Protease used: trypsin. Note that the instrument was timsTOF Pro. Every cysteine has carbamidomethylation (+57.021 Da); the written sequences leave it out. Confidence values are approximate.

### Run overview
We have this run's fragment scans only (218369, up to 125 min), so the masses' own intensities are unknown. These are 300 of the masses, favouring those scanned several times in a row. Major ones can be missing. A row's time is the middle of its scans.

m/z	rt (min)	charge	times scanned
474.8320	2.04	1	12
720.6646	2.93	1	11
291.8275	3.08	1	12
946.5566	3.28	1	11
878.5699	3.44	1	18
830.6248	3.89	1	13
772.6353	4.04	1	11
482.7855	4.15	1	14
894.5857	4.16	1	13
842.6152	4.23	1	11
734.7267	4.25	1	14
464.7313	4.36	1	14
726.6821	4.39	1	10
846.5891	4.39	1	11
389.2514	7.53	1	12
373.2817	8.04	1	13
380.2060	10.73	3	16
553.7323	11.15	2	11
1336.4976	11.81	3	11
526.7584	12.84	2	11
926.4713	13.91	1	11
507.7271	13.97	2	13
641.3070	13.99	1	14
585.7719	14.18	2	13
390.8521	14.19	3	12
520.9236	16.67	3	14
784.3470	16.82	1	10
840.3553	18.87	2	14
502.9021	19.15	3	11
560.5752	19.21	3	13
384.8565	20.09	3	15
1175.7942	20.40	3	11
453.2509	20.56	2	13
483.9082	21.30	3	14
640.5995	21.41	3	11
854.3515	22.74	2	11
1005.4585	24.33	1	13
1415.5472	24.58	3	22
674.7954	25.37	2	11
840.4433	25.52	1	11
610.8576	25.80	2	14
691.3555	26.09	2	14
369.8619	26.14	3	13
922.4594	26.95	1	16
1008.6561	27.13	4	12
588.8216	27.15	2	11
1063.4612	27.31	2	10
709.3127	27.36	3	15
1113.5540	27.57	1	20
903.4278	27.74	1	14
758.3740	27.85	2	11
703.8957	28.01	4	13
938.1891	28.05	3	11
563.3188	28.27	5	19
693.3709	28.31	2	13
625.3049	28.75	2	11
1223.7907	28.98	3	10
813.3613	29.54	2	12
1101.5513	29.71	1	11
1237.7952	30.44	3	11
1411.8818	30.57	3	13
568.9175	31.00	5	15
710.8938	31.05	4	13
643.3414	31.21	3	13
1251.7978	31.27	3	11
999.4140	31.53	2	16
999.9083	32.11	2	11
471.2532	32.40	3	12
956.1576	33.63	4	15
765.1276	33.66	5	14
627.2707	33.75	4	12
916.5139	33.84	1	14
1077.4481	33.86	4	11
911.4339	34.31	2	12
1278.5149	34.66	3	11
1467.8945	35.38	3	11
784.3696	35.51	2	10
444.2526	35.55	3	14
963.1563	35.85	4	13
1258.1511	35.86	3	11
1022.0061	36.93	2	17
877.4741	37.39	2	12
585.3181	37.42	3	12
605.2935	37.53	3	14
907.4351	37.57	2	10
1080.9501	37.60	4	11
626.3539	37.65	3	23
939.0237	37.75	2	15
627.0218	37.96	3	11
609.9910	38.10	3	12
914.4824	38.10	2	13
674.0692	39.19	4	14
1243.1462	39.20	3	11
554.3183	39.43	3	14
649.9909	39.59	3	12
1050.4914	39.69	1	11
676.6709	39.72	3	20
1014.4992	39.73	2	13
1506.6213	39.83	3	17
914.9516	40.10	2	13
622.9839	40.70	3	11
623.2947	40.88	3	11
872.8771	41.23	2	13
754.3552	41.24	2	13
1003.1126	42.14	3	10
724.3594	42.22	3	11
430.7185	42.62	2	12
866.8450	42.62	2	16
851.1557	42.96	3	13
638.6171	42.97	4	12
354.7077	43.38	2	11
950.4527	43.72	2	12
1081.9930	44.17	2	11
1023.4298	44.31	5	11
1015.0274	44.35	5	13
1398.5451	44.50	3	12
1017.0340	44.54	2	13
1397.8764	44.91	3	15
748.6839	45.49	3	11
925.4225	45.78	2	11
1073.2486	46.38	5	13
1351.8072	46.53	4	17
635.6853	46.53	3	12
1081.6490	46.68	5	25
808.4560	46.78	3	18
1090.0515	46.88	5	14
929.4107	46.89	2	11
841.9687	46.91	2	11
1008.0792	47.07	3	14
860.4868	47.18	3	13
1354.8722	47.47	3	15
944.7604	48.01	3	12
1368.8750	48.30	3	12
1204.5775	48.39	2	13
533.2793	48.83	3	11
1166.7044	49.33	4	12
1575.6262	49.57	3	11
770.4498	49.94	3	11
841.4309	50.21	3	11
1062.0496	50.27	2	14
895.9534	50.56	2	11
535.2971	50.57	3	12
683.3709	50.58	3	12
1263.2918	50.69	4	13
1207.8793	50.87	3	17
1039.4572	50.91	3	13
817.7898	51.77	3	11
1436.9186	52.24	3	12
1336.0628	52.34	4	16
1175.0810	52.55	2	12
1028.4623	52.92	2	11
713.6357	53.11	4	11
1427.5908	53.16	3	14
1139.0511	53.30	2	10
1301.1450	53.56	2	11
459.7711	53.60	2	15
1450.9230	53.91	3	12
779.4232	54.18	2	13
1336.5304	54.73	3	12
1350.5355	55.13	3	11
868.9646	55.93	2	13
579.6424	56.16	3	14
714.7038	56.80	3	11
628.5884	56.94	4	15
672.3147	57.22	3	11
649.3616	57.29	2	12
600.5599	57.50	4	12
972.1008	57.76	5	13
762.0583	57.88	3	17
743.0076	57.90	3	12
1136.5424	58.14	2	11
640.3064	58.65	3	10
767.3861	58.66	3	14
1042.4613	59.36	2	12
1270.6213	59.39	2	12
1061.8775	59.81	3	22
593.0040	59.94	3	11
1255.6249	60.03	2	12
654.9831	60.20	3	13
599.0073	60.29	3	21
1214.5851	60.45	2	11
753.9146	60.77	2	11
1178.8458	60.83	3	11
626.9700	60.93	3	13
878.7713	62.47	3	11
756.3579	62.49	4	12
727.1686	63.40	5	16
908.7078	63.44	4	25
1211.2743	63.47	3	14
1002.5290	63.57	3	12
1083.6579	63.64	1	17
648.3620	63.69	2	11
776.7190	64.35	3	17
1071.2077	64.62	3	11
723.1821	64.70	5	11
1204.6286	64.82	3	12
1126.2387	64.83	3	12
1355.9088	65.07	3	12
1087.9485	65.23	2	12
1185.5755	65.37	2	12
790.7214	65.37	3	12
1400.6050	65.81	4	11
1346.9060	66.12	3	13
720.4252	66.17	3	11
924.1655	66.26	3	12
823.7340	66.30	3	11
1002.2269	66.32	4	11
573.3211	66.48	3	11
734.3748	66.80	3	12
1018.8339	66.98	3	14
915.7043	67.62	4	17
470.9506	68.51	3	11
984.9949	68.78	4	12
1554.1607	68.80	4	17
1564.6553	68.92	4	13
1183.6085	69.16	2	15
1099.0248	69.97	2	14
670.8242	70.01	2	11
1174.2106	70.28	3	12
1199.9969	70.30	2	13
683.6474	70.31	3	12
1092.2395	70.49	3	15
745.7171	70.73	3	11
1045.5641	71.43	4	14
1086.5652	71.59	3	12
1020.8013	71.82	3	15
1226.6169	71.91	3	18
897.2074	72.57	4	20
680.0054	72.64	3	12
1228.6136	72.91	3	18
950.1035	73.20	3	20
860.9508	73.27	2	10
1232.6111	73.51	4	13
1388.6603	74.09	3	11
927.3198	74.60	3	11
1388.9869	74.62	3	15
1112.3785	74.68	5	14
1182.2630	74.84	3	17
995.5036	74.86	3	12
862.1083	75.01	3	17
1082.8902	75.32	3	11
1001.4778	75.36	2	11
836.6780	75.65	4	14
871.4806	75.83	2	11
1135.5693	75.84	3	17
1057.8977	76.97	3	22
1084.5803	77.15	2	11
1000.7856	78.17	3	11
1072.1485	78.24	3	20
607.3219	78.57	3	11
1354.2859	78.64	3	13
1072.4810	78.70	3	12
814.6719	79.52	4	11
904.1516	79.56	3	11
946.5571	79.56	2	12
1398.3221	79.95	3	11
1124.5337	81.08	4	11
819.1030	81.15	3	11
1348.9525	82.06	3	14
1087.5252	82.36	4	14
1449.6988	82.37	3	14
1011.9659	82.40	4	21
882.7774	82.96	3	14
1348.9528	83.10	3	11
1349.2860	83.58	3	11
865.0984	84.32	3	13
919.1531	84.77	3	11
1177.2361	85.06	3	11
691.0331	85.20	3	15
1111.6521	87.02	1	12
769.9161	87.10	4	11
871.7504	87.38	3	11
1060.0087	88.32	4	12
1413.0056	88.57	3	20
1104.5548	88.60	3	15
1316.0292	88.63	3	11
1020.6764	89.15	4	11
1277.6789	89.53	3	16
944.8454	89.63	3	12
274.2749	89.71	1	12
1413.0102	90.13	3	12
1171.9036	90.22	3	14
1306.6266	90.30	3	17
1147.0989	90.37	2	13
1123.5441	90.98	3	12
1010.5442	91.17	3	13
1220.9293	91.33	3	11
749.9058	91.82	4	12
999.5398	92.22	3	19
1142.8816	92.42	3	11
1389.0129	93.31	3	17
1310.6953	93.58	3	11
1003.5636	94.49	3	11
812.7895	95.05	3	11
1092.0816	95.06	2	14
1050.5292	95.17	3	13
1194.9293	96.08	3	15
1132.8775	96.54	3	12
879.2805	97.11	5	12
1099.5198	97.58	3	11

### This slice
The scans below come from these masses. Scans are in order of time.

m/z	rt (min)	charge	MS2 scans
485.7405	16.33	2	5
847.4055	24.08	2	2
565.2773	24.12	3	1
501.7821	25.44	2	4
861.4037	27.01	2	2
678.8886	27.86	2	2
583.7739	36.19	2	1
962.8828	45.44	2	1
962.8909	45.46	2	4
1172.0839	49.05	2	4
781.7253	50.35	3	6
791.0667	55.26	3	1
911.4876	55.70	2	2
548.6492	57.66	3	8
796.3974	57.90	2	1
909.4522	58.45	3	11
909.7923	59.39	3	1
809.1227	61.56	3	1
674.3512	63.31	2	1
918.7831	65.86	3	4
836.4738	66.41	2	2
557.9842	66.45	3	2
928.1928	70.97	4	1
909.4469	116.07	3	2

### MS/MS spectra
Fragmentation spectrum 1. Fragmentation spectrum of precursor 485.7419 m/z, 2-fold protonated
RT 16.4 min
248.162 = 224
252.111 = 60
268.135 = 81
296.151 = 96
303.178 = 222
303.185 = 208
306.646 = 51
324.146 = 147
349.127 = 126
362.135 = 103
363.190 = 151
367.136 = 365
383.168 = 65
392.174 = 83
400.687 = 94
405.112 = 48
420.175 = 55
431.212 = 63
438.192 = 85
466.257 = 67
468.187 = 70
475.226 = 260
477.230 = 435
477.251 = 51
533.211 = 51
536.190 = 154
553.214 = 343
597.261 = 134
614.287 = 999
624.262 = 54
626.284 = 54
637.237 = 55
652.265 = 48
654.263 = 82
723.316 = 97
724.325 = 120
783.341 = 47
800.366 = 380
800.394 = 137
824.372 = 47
Fragment ions: y5 at 614.287, y4 at 477.230, y6 at 800.366, int. HND at 367.136, int. WHND at 553.214, y2 at 248.162, y3 at 363.190, int. WH at 324.146, y5-NH3 at 597.261, b6 at 723.316, int. WH-CO at 296.151, y6++ at 400.687, y6-NH3++ at 392.174, int. HNDT at 468.187, b7 at 824.372, y6-NH3 at 783.341
Putative peptide: GIWHNDTK [99%]

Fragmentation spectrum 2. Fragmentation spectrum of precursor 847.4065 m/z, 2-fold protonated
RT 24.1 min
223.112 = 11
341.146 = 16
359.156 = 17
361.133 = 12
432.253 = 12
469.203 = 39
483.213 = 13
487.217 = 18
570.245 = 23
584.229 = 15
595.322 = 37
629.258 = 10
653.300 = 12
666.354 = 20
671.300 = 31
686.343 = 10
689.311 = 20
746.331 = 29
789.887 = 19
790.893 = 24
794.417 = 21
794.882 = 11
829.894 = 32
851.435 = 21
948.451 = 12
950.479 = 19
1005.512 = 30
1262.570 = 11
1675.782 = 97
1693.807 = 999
Fragment ions: precursor at 1693.807, b4-H2O at 469.203, y5 at 595.322, b6-H2O at 671.300, y10 at 1005.512, b7 at 746.331, b5-H2O at 570.245, y8 at 851.435, y7 at 794.417, y6 at 666.354, b6 at 689.311, y15++ at 789.887, b4 at 487.217, b3 at 359.156, b3-H2O at 341.146, y4 at 432.253, b12 at 1262.570
Putative peptide: DKDQTTGPGQAYSLGR [99%]

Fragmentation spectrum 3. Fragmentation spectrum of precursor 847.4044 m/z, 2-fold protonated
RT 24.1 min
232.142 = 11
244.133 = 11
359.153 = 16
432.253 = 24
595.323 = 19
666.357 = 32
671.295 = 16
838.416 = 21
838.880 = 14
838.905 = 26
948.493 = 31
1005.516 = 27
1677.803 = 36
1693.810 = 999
Same precursor as scan 2 and at about the same time. The peaks in common include scan 2's b3, y4, y5, y6 and y10.
Fragment ions: precursor at 1693.810, y6 at 666.357, y9 at 948.493, y10 at 1005.516, precursor-NH3++ at 838.905, y4 at 432.253, precursor-H2O++ at 838.416, y5 at 595.323, b6-H2O at 671.295, b3 at 359.153, y2 at 232.142, b2 at 244.133
Putative peptide: DKDQTTGPGQAYSLGR [99%]

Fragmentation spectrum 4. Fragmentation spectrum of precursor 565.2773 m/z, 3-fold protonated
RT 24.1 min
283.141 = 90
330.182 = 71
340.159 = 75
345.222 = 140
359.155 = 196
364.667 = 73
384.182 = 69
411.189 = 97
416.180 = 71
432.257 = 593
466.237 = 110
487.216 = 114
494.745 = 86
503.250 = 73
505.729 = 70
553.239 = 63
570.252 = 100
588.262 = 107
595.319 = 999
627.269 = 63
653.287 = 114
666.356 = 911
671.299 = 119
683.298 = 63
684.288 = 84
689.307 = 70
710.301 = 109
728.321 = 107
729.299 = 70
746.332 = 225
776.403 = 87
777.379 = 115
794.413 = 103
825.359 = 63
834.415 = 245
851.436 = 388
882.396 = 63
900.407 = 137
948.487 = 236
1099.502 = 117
The same neutral mass as scan 2, in a different charge state and at about the same time. Recurring here: that scan's b4, b6, b7, y4, y5, y6, y7 and y8.
Fragment ions: y5 at 595.319, y6 at 666.356, y4 at 432.257, y8 at 851.436, y8-NH3 at 834.415, y9 at 948.487, b7 at 746.332, b3 at 359.155, y3 at 345.222, b9 at 900.407, b6-H2O at 671.299, b11 at 1099.502, y7-NH3 at 777.379, b4 at 487.216, y9-NH3++ at 466.237, b5 at 588.262, b7-H2O at 728.321, y7 at 794.413, b5-H2O at 570.252, int. PGQ at 283.141, y7-H2O at 776.403, y10-NH3++ at 494.745, int. GPGQ at 340.159, b7-H2O++ at 364.667, b7-NH3 at 729.299, b10-H2O++ at 505.729, b6 at 689.307, b9-H2O at 882.396
Putative peptide: DKDQTTGPGQAYSLGR [99%]

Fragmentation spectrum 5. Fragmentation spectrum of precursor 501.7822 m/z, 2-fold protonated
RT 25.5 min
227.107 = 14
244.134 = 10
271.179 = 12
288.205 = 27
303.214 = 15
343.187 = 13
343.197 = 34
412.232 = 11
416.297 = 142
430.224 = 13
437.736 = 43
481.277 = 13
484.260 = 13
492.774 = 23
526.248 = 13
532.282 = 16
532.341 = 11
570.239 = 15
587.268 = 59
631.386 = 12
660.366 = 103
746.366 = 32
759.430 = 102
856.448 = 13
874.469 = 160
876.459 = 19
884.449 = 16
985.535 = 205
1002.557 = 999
Fragment ions: precursor at 1002.557, y3 at 416.297, y5 at 660.366, b5 at 587.268, b3 at 343.197, precursor-H2O++ at 492.774, y2 at 303.214, b5-NH3 at 570.239, b7 at 856.448
Putative peptide: ITQEDIRK [60%]

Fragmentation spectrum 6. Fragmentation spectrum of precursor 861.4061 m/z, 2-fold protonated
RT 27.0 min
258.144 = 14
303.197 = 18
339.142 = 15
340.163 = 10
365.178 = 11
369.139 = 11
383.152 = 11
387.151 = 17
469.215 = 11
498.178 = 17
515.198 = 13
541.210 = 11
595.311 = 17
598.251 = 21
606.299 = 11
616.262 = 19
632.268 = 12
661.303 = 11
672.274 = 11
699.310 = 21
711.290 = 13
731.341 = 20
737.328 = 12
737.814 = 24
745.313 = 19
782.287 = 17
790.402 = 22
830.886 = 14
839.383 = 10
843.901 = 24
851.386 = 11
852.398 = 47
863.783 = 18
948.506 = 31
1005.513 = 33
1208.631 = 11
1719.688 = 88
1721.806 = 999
Fragment ions: precursor at 1721.806, precursor-H2O++ at 852.398, y10 at 1005.513, y9 at 948.506, b5-H2O at 598.251, b5 at 616.262, y5 at 595.311, b3 at 387.151, b4-NH3 at 498.178, b14-NH3++ at 737.328, b3-H2O at 369.139
Putative peptide: (fo)-DKDQTTGPGQAYSLGR [30%]

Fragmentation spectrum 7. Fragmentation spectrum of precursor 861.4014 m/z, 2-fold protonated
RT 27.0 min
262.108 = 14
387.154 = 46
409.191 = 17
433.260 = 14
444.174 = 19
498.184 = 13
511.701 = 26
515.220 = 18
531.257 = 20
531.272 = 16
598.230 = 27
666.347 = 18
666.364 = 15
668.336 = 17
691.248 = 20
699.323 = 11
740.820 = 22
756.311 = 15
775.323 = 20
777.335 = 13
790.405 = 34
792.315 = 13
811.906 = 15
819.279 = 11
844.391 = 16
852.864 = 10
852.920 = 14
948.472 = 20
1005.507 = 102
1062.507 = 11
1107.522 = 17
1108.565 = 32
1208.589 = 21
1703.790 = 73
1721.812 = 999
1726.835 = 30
Fragment ions: precursor at 1721.812, y10 at 1005.507, b3 at 387.154, y9 at 948.472, b4 at 515.220, y13++ at 668.336, y6 at 666.364, b7-H2O at 756.311, b4-NH3 at 498.184
Putative peptide: (fo)-DKDQTTGPGQAYSLGR [35%]

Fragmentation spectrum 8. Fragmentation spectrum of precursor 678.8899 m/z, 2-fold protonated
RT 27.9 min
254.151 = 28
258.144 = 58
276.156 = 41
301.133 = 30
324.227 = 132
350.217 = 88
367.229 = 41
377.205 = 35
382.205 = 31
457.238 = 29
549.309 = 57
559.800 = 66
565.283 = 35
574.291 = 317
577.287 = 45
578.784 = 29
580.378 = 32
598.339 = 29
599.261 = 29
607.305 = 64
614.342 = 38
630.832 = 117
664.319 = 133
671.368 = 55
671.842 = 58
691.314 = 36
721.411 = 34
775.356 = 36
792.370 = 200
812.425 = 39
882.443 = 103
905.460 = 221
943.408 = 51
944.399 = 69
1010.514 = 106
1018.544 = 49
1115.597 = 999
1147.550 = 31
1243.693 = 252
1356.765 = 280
Fragment ions: y10 at 1115.597, y11 at 1243.693, y8 at 905.460, y7 at 792.370, y6 at 664.319, int. PLL at 324.227, y2-H2O at 258.144, y9 at 1018.544, y5 at 577.287, y2 at 276.156, y7-NH3 at 775.356, y3 at 377.205
Putative peptide: IKPLLQSAETEK [99%]

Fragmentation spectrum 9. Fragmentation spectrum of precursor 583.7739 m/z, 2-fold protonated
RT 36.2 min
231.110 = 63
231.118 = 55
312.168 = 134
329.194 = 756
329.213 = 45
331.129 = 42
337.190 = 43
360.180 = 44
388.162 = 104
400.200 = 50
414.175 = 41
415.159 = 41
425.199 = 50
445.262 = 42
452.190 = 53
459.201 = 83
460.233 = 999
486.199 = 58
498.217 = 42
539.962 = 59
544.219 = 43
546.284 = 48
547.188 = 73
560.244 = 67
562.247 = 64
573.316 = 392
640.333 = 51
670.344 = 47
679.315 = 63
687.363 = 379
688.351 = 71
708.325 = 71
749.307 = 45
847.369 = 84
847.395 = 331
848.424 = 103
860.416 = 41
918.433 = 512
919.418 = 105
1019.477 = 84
Fragment ions: y4 at 460.233, y3 at 329.194, y8 at 918.433, y5 at 573.316, y6 at 687.363, y7 at 847.395, y3-NH3 at 312.168, y9 at 1019.477, int. ACNI at 459.201, b2-H2O at 231.110, y6-NH3 at 670.344
Putative peptide: FTACNIMPGR [99%]

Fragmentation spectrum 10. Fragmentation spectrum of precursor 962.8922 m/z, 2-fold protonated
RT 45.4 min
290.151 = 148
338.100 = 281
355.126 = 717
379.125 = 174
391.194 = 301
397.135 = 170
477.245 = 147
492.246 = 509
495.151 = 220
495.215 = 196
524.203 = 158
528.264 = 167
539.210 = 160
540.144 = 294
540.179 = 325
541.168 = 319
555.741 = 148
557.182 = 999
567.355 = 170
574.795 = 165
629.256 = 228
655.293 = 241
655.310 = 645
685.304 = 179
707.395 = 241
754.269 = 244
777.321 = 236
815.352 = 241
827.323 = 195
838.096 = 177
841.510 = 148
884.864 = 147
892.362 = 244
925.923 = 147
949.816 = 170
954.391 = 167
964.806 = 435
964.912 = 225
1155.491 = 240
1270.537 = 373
Fragment ions: y5 at 655.310, y4 at 492.246, y10 at 1270.537, y3 at 391.194, y6 at 815.352, y9 at 1155.491, b8 at 827.323, y11++ at 685.304, precursor-NH3++ at 954.391, y2 at 290.151
Putative peptide: NPDNDVN(deam)GPWCYTTDR [90%] or N(deam)PDNDVNGPWCYTTDR [5%]

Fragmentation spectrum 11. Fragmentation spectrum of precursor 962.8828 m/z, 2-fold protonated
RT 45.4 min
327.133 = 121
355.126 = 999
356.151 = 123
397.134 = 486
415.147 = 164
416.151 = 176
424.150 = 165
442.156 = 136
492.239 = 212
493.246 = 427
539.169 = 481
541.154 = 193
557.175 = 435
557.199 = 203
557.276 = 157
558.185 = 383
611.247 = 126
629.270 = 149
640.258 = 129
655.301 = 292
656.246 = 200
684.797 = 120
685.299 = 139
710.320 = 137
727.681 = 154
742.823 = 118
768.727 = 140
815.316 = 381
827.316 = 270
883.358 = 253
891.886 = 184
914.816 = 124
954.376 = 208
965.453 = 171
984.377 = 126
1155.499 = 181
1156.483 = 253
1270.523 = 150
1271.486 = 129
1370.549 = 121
Fragment ions: b5-H2O at 539.169, b5 at 557.175, y5 at 655.301, b8 at 827.316, y4 at 492.239, precursor-NH3++ at 954.376, b6 at 656.246, y9 at 1155.499, b4-H2O at 424.150, y11++ iso1 at 685.299, b4 at 442.156, y7-NH3 at 984.377, b3 at 327.133, y11++ at 684.797
Putative peptide: NPDN(deam)DVNGPWCYTTDR [45%] or N(deam)PDNDVNGPWCYTTDR [40%] or NPDNDVN(deam)GPWCYTTDR [10%]

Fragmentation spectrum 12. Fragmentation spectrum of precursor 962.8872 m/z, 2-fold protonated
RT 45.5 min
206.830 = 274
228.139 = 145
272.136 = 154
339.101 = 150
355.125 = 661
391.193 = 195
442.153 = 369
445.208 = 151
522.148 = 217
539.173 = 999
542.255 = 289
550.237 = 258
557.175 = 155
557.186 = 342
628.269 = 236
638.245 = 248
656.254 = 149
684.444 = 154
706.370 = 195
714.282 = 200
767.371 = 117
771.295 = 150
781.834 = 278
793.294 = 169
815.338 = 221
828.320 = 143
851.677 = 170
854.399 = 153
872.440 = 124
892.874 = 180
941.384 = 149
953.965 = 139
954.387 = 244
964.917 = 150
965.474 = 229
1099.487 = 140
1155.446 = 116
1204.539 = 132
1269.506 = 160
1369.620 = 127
Fragment ions: b5-H2O at 539.173, b4 at 442.153, b5 at 557.186, b6-H2O at 638.245, precursor-NH3++ at 954.387, y6 at 815.338, y3 at 391.193, y10 at 1269.506, y2-H2O at 272.136, b6 at 656.254
Putative peptide: N(deam)PDNDVNGPWCYTTDR [20%] or NPDN(deam)DVNGPWCYTTDR [5%]

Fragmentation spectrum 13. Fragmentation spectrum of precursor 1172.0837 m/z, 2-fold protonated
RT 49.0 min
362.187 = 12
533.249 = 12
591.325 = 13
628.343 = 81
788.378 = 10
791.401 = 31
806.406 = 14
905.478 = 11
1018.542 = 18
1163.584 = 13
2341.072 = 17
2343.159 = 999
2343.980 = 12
Fragment ions: nothing assigned
Putative peptide: unassigned

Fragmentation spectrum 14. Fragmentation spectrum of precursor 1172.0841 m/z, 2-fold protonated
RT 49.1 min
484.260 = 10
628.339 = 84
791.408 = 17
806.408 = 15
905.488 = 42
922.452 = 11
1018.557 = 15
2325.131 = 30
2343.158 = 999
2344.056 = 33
Fragment ions: nothing assigned
Putative peptide: unknown

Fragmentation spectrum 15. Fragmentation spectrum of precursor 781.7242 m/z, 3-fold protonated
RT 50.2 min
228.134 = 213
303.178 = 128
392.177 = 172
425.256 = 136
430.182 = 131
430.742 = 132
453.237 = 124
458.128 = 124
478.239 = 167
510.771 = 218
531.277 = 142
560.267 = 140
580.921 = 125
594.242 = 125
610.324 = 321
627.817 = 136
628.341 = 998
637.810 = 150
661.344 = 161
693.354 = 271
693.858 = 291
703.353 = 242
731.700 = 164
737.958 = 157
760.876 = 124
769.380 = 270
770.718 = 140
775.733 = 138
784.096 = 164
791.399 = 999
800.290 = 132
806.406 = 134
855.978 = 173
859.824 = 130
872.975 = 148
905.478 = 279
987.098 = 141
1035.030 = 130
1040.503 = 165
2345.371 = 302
Fragment ions: nothing assigned
Putative peptide: no peptide assigned

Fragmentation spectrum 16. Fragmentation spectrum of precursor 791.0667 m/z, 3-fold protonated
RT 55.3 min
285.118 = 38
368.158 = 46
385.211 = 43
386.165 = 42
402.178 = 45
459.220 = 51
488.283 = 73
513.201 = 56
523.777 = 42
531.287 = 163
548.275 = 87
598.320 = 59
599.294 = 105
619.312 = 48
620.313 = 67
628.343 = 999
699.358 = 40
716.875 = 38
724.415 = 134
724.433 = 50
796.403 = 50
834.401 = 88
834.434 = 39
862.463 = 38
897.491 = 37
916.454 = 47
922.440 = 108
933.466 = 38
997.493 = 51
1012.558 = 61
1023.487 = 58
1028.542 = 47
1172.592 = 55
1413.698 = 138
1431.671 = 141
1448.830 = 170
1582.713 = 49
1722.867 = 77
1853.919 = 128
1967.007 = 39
Fragment ions: y6 at 628.343, y5 at 531.287, y8 at 922.440, b7 at 834.401, b4 at 548.275, y9 at 1023.487, b11-H2O at 1172.592, b19-NH3++ at 997.493, b5 at 619.312, b8-NH3 at 916.454, b9-H2O at 1028.542, b3 at 385.211, b9++ at 523.777, b8 at 933.466
Putative peptide: (fo)-KDLYANTVLSGGTTM(ox)FPGIADR [35%]

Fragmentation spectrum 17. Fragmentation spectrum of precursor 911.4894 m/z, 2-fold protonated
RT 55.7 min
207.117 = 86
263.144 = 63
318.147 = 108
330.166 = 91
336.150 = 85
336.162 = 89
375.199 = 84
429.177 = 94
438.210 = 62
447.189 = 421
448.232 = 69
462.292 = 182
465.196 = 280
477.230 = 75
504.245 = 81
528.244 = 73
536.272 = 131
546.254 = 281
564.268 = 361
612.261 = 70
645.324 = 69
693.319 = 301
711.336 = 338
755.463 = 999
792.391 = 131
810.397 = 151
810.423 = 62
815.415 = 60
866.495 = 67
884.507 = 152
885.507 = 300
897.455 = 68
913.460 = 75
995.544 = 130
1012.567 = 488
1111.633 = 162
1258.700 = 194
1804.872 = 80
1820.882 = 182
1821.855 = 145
Fragment ions: y7 at 755.463, b4-H2O at 447.189, b5 at 564.268, b6 at 711.336, b6-H2O at 693.319, b5-H2O at 546.254, b4 at 465.196, y4 at 462.292, y8 at 884.507, b7 at 810.397, a5 at 536.272, b7-H2O at 792.391, b3-H2O at 318.147, int. TEV at 330.166, a2 at 207.117, b3 at 336.150, int. FTEV at 477.230, y8-H2O at 866.495
Putative peptide: SFTEVFVKEPPVTITK [90%]

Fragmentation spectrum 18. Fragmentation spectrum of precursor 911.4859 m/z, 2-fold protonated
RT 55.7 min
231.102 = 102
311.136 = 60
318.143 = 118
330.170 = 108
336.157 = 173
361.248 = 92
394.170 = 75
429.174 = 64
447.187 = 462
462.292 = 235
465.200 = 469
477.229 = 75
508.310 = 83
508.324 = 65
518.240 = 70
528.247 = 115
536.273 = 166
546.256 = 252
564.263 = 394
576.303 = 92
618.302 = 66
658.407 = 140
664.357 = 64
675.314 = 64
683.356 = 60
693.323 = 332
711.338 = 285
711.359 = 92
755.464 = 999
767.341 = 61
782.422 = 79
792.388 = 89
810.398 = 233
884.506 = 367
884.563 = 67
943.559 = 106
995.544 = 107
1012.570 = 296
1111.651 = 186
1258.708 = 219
Same precursor as scan 17 and at about the same time. The peaks in common include scan 17's b3, b4, b5, b6, b7, y4, y7 and y8.
Fragment ions: y7 at 755.464, b4 at 465.200, b4-H2O at 447.187, b5 at 564.263, y8 at 884.506, b6-H2O at 693.323, b6 at 711.338, b5-H2O at 546.256, y4 at 462.292, b7 at 810.398, y10 at 1111.651, b3 at 336.157, a5 at 536.273, y6 at 658.407, b3-H2O at 318.143, y3 at 361.248, b7-H2O at 792.388, int. PPVTI at 508.310
Putative peptide: SFTEVFVKEPPVTITK [90%]

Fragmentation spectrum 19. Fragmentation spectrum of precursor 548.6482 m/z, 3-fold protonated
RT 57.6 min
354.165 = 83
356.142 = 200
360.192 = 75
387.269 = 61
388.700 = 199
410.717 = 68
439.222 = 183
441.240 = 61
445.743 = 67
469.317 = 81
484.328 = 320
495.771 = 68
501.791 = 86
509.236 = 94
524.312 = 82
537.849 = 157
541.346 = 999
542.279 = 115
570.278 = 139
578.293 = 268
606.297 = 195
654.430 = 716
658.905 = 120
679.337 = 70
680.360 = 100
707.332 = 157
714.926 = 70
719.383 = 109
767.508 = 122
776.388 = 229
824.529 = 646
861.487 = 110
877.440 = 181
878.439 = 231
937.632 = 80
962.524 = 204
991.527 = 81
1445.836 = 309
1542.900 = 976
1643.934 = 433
Fragment ions: y5 at 541.346, y14 at 1542.900, y6 at 654.430, y8 at 824.529, y4 at 484.328, y13 at 1445.836, int. PEE at 356.142, b8++ at 439.222, b8 at 877.440, b6 at 707.332, y10++ at 537.849, b5 at 570.278, y7 at 767.508, y12++ at 658.905, a5 at 542.279, int. EELH at 509.236, b6++ at 354.165, y5-NH3 at 524.312, y9++ at 469.317, y9 at 937.632, a6 at 679.337, y13-NH3++ at 714.926, b7++ at 410.717, b9++ at 495.771, y3 at 387.269
Putative peptide: TPEELHLGILGPVIR [99%]

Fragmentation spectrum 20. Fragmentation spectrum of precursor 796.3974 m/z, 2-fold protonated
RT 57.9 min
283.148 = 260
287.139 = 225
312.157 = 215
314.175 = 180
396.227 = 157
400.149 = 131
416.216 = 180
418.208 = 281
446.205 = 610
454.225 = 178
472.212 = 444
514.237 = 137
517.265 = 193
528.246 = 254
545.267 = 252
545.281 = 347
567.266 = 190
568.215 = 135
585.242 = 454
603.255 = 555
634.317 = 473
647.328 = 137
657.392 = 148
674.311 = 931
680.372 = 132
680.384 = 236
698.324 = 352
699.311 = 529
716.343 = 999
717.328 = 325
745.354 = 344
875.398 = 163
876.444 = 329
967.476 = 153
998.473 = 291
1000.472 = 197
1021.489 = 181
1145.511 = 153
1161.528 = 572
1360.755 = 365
Fragment ions: b7 at 716.343, int. PANYVE at 674.311, int. PANY at 446.205, b11 at 1161.528, b6 at 603.255, b7-NH3 at 699.311, b6-H2O at 585.242, b5 at 472.212, b7-H2O at 698.324, y8 at 876.444, b10 at 998.473, b3 at 287.139, y3-H2O at 314.175, int. LPAN at 396.227
Putative peptide: TGQQGMLPANYVEAI [90%]

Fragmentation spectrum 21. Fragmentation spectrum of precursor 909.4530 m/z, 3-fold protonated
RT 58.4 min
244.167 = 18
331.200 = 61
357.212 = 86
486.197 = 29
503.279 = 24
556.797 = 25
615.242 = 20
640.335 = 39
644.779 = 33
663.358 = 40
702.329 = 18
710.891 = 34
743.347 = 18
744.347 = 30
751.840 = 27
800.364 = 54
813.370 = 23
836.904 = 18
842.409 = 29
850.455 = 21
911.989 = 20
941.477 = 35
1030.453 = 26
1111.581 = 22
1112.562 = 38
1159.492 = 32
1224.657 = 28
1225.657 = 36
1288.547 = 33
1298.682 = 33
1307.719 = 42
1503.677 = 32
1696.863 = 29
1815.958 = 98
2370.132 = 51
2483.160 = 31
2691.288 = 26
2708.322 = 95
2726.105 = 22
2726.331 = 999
Fragment ions: precursor at 2726.331, y12-H2O at 1307.719, y12++ at 663.358, y11 iso1 at 1225.657, y8 at 941.477, y15-NH3++ at 842.409, y11 at 1224.657, b12++ at 751.840, y7 at 813.370, y10 at 1111.581, b14++ at 836.904
Putative peptide: EHFRFAHTIDM(ox)TLGLKHGVDTER [25%] or EH(ox)FRFAHTIDMTLGLKHGVDTER [5%] or EHFRFAH(ox)TIDMTLGLKHGVDTER [5%]

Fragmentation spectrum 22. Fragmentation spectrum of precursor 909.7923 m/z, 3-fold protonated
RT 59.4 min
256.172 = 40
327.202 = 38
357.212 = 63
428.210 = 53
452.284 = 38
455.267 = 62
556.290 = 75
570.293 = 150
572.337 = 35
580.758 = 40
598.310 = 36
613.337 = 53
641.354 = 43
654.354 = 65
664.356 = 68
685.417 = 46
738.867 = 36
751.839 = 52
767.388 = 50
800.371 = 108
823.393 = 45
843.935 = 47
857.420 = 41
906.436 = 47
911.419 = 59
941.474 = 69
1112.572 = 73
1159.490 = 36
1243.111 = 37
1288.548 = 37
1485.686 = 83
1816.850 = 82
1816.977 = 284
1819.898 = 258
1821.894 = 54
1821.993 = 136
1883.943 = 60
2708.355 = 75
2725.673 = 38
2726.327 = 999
Fragment ions: b9++ at 570.293, b12-NH3 at 1485.686, y10++ at 556.290, y8 at 941.474, y12-H2O++ at 654.354, b12++ at 751.839
Putative peptide: EHFRFAHTIDM(ox)TLGLKHGVDTER via the M+1 peak [60%]

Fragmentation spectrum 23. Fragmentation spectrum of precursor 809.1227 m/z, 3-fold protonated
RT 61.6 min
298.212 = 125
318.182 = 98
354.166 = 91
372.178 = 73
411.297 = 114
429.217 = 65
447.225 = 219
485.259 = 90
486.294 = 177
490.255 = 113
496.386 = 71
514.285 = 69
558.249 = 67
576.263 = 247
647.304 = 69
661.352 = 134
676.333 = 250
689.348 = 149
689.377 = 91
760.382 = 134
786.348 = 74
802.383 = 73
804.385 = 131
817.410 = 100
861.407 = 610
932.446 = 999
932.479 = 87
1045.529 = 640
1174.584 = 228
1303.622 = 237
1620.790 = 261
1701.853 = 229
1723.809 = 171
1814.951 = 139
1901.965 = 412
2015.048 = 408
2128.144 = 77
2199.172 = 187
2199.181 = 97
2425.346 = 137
Fragment ions: y18 at 1901.965, y19 at 2015.048, y16 at 1701.853, y4 at 486.294, y17 at 1814.951, precursor at 2425.346, b3 at 298.212, b4 at 411.297, y21 at 2199.181, y20 at 2128.144
Putative peptide: LLALLSLGEVGHHVDLSGQPELK [90%]

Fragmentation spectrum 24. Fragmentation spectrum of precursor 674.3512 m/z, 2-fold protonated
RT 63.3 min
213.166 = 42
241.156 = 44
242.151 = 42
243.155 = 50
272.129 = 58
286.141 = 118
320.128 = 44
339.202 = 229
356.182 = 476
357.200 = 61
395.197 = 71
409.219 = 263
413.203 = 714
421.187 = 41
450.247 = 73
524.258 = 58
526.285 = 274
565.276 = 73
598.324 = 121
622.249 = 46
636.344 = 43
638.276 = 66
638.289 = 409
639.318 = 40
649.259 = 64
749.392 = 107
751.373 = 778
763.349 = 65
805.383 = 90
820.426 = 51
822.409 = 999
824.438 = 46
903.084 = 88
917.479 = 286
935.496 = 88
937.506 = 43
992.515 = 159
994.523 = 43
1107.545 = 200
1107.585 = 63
Fragment ions: y7 at 822.409, y6 at 751.373, b4 at 413.203, b3 at 356.182, y5 at 638.289, y8-H2O at 917.479, b5 at 526.285, y3 at 409.219, y10 at 1107.545, y9 at 992.515, int. DGL at 286.141, y7-NH3 at 805.383, y8 at 935.496, b4-H2O at 395.197, b2 at 241.156, int. GLA at 242.151
Putative peptide: (fo)-IVDGLAINDFSR [90%]

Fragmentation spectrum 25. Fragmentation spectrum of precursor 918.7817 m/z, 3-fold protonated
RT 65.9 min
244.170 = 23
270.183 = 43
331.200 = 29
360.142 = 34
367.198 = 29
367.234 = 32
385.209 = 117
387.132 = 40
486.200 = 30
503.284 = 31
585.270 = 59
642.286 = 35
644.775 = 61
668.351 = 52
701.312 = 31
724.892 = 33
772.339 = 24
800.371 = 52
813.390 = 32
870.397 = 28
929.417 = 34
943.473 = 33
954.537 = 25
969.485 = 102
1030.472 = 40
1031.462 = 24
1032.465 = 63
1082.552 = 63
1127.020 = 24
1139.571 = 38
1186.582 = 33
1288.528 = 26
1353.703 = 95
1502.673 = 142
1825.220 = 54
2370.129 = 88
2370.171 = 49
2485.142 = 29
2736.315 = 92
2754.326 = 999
Fragment ions: precursor at 2754.326, b12 at 1502.673, y8 at 969.485, y12 at 1353.703, y9 at 1082.552, y12-H2O++ at 668.351, b9 at 1139.571, y7 at 813.390, b11++ at 701.312
Putative peptide: EHFRFAHTIDM(ox)TLGLK(fo)HGVDTER [20%] or EH(ox)FRFAHTIDMTLGLK(fo)HGVDTER [5%] or EHFRFAH(ox)TIDMTLGLK(fo)HGVDTER [5%]

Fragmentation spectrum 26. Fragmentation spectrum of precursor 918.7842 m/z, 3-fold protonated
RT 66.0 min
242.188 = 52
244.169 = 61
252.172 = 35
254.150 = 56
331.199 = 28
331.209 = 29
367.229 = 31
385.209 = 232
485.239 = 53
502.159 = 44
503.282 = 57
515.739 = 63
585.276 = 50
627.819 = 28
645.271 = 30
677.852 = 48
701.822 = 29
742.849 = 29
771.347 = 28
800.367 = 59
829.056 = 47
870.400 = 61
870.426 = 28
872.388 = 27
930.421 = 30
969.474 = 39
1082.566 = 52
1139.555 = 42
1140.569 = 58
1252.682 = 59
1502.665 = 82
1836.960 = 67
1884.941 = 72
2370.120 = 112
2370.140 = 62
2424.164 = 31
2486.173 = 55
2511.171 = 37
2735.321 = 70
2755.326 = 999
Fragment ions: b12 at 1502.665, y11 at 1252.682, y8++ at 485.239, y9 at 1082.566, b9 at 1139.555, y8 at 969.474, b12-H2O++ at 742.849, b6-NH3 at 771.347
Putative peptide: EHFRFAHTIDM(ox)TLGLKHGVDT(fo)ER [25%] or EHFRFAHTIDM(ox)TLGLK(fo)HGVDTER [10%]

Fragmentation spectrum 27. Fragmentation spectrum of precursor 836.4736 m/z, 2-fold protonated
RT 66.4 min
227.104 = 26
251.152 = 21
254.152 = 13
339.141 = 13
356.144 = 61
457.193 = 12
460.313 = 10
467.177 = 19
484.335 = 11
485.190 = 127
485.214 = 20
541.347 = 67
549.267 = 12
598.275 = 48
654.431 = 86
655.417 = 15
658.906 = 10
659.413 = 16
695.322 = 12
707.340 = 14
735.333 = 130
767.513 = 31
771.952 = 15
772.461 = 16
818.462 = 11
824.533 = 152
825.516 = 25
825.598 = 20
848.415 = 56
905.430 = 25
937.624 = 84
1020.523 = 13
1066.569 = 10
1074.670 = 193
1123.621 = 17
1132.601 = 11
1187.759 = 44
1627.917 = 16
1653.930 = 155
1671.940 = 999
Against scan 19, the neutral mass is about 28.01 Da heavier. The peaks in common include scan 19's y5, y6, y7, y8, y9 and y12++. Moved by the same mass: that scan's b5 to 598.275, b6 to 735.333, b8 to 905.430.
Fragment ions: precursor at 1671.940, y10 at 1074.670, y8 at 824.533, b6 at 735.333, b4 at 485.190, y6 at 654.431, y9 at 937.624, y5 at 541.347, b3 at 356.144, b7 at 848.415, b5 at 598.275, y11 at 1187.759, y7 at 767.513, b2 at 227.104, b8 at 905.430, int. LH at 251.152, b4-H2O at 467.177, y14++ iso1 at 772.461, y12++ iso1 at 659.413, y14++ at 771.952, a6 at 707.340, int. GPV at 254.152, a4 at 457.193, y12++ at 658.906
Putative peptide: (fo)-TPEELHLGILGPVIR [85%]

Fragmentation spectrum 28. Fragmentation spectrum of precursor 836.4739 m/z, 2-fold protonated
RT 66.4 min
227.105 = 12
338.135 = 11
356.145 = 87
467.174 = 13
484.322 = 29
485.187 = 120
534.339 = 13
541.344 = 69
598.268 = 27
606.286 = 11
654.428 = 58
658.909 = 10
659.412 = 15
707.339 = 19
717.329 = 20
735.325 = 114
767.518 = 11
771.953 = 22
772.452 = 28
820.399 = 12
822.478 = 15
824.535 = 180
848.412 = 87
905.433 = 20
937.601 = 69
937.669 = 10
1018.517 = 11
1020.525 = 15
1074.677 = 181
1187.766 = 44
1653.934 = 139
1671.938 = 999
The same precursor as scan 27 and at about the same time. Shared peaks include that scan's y5, y6, y7, y8, y10, y11, y12++ and y14++.
Fragment ions: precursor at 1671.938, y10 at 1074.677, y8 at 824.535, b4 at 485.187, b6 at 735.325, b7 at 848.412, b3 at 356.145, y5 at 541.344, y6 at 654.428, y11 at 1187.766, y4 at 484.322, y14++ iso1 at 772.452, b5 at 598.268, y14++ at 771.953, b8 at 905.433, a6 at 707.339, y12++ iso1 at 659.412, b4-H2O at 467.174, b2 at 227.105, y7 at 767.518, b3-H2O at 338.135, int. PEELH at 606.286, b9 at 1018.517, y12++ at 658.909
Putative peptide: (fo)-TPEELHLGILGPVIR [85%]

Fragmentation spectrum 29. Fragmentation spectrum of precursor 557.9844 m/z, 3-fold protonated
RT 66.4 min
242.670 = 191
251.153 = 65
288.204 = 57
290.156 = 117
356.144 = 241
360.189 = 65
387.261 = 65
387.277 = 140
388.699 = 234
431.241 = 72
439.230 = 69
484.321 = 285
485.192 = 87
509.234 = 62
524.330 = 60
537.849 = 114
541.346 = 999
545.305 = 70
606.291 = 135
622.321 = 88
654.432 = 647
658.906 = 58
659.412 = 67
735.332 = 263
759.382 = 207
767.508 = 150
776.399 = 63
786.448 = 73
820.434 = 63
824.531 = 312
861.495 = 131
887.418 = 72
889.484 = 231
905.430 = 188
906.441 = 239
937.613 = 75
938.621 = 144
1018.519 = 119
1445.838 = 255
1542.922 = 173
The same neutral mass as scan 27, in a different charge state and at about the same time. The peaks in common include scan 27's b6, b8, y5, y6, y7, y8, y9 and y12++.
Fragment ions: y5 at 541.346, y6 at 654.432, y8 at 824.531, y4 at 484.321, b6 at 735.332, y13 at 1445.838, b3 at 356.144, y4++ at 242.670, b8 at 905.430, y14 at 1542.922, y7 at 767.508, y3 at 387.277, int. PEELH at 606.291, b9 at 1018.519, y10++ at 537.849, b4 at 485.192, y9 at 937.613, b8-H2O at 887.418, y12++ iso1 at 659.412, int. EELH at 509.234, y12++ at 658.906, y2 at 288.204
Putative peptide: (fo)-TPEELHLGILGPVIR [85%]

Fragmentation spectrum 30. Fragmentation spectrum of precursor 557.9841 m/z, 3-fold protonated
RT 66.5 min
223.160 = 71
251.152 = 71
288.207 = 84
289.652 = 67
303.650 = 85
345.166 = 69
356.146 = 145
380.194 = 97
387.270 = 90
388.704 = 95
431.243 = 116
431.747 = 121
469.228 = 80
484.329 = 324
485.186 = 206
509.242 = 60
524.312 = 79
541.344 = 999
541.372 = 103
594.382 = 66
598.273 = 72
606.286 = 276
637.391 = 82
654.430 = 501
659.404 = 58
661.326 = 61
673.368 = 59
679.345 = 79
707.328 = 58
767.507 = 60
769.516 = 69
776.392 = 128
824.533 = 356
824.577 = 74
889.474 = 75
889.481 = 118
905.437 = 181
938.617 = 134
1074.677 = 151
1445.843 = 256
Same precursor as scan 29 and at about the same time. The peaks in common include scan 29's y2, y3, y4, y5, y6, y7, y8 and y13.
Fragment ions: y5 at 541.344, y6 at 654.430, y8 at 824.533, y4 at 484.329, int. PEELH at 606.286, y13 at 1445.843, b4 at 485.186, b8 at 905.437, y10 at 1074.677, b3 at 356.146, int. ELH at 380.194, y3 at 387.270, y2 at 288.207, int. PEEL at 469.228, y5-NH3 at 524.312, b5 at 598.273, int. LH at 251.152, y11++ at 594.382, y7 at 767.507
Putative peptide: (fo)-TPEELHLGILGPVIR [90%]

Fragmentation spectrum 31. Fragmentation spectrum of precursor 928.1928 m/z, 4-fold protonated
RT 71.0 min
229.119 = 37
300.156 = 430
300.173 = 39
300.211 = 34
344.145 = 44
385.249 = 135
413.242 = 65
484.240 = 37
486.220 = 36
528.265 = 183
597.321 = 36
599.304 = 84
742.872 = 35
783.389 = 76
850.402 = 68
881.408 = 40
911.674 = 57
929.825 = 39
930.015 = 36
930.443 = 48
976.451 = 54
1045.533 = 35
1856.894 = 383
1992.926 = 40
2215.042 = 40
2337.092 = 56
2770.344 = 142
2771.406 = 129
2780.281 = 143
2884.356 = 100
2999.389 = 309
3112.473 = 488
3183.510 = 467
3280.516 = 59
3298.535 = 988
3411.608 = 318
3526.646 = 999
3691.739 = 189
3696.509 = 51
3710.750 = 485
Fragment ions: b3 at 300.156, b18-NH3 at 1856.894, b5 at 528.265, b6 at 599.304, y7 at 783.389, y15++ at 850.402, b4 at 413.242, y30-NH3 at 3280.516, y8 at 930.443, int. DLD at 344.145, y18 at 1992.926, y4 at 484.240, y5 at 597.321, b20-H2O++ at 1045.533
Putative peptide: ALDLDALDNSHPIEVNVGHPSEVDEIFDAISYSK [90%]

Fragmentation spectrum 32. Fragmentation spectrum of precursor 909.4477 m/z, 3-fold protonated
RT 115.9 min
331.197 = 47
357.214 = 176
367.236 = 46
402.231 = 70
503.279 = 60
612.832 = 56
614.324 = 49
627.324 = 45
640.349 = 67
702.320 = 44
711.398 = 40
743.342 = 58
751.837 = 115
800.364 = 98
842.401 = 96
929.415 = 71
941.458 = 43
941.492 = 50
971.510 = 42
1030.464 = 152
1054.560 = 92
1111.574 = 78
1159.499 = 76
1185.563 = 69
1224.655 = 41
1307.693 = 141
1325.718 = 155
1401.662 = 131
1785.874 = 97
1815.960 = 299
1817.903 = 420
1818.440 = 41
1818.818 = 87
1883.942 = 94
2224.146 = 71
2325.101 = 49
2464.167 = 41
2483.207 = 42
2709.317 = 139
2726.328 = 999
Fragment ions: precursor at 2726.328, y12 at 1325.718, y12-H2O at 1307.693, b11 at 1401.662, b12++ at 751.837, b15 at 1785.874, y9 at 1054.560, y10 at 1111.574, b12-NH3++ at 743.342, y11++ at 612.832, y8 at 941.492, y11 at 1224.655
Putative peptide: EHFRFAHTIDM(ox)TLGLKHGVDTER [60%]

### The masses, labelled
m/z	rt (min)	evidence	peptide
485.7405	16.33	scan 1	GIWHNDTK
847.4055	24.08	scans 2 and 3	DKDQTTGPGQAYSLGR
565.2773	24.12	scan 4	DKDQTTGPGQAYSLGR
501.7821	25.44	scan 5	ITQEDIRK (uncertain)
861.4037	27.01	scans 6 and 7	(fo)-DKDQTTGPGQAYSLGR (only a guess)
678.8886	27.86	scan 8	IKPLLQSAETEK
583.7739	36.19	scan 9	FTACNIMPGR
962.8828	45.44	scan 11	NPDN(deam)DVNGPWCYTTDR (site uncertain)
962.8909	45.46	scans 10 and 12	NPDNDVN(deam)GPWCYTTDR (site uncertain)
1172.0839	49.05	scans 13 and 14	no label
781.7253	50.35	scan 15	no label
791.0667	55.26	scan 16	(fo)-KDLYANTVLSGGTTM(ox)FPGIADR (only a guess)
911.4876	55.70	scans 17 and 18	SFTEVFVKEPPVTITK
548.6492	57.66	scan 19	TPEELHLGILGPVIR
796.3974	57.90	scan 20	TGQQGMLPANYVEAI
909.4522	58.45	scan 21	EHFRFAHTIDM(ox)TLGLKHGVDTER (only a guess)
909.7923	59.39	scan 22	EHFRFAHTIDM(ox)TLGLKHGVDTER via the M+1 peak (uncertain)
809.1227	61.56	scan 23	LLALLSLGEVGHHVDLSGQPELK
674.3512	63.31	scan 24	(fo)-IVDGLAINDFSR
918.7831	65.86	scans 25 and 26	EHFRFAHTIDM(ox)TLGLKHGVDT(fo)ER (only a guess)
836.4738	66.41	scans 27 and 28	(fo)-TPEELHLGILGPVIR
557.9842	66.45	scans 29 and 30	(fo)-TPEELHLGILGPVIR
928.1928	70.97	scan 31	ALDLDALDNSHPIEVNVGHPSEVDEIFDAISYSK
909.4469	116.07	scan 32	EHFRFAHTIDM(ox)TLGLKHGVDTER (uncertain)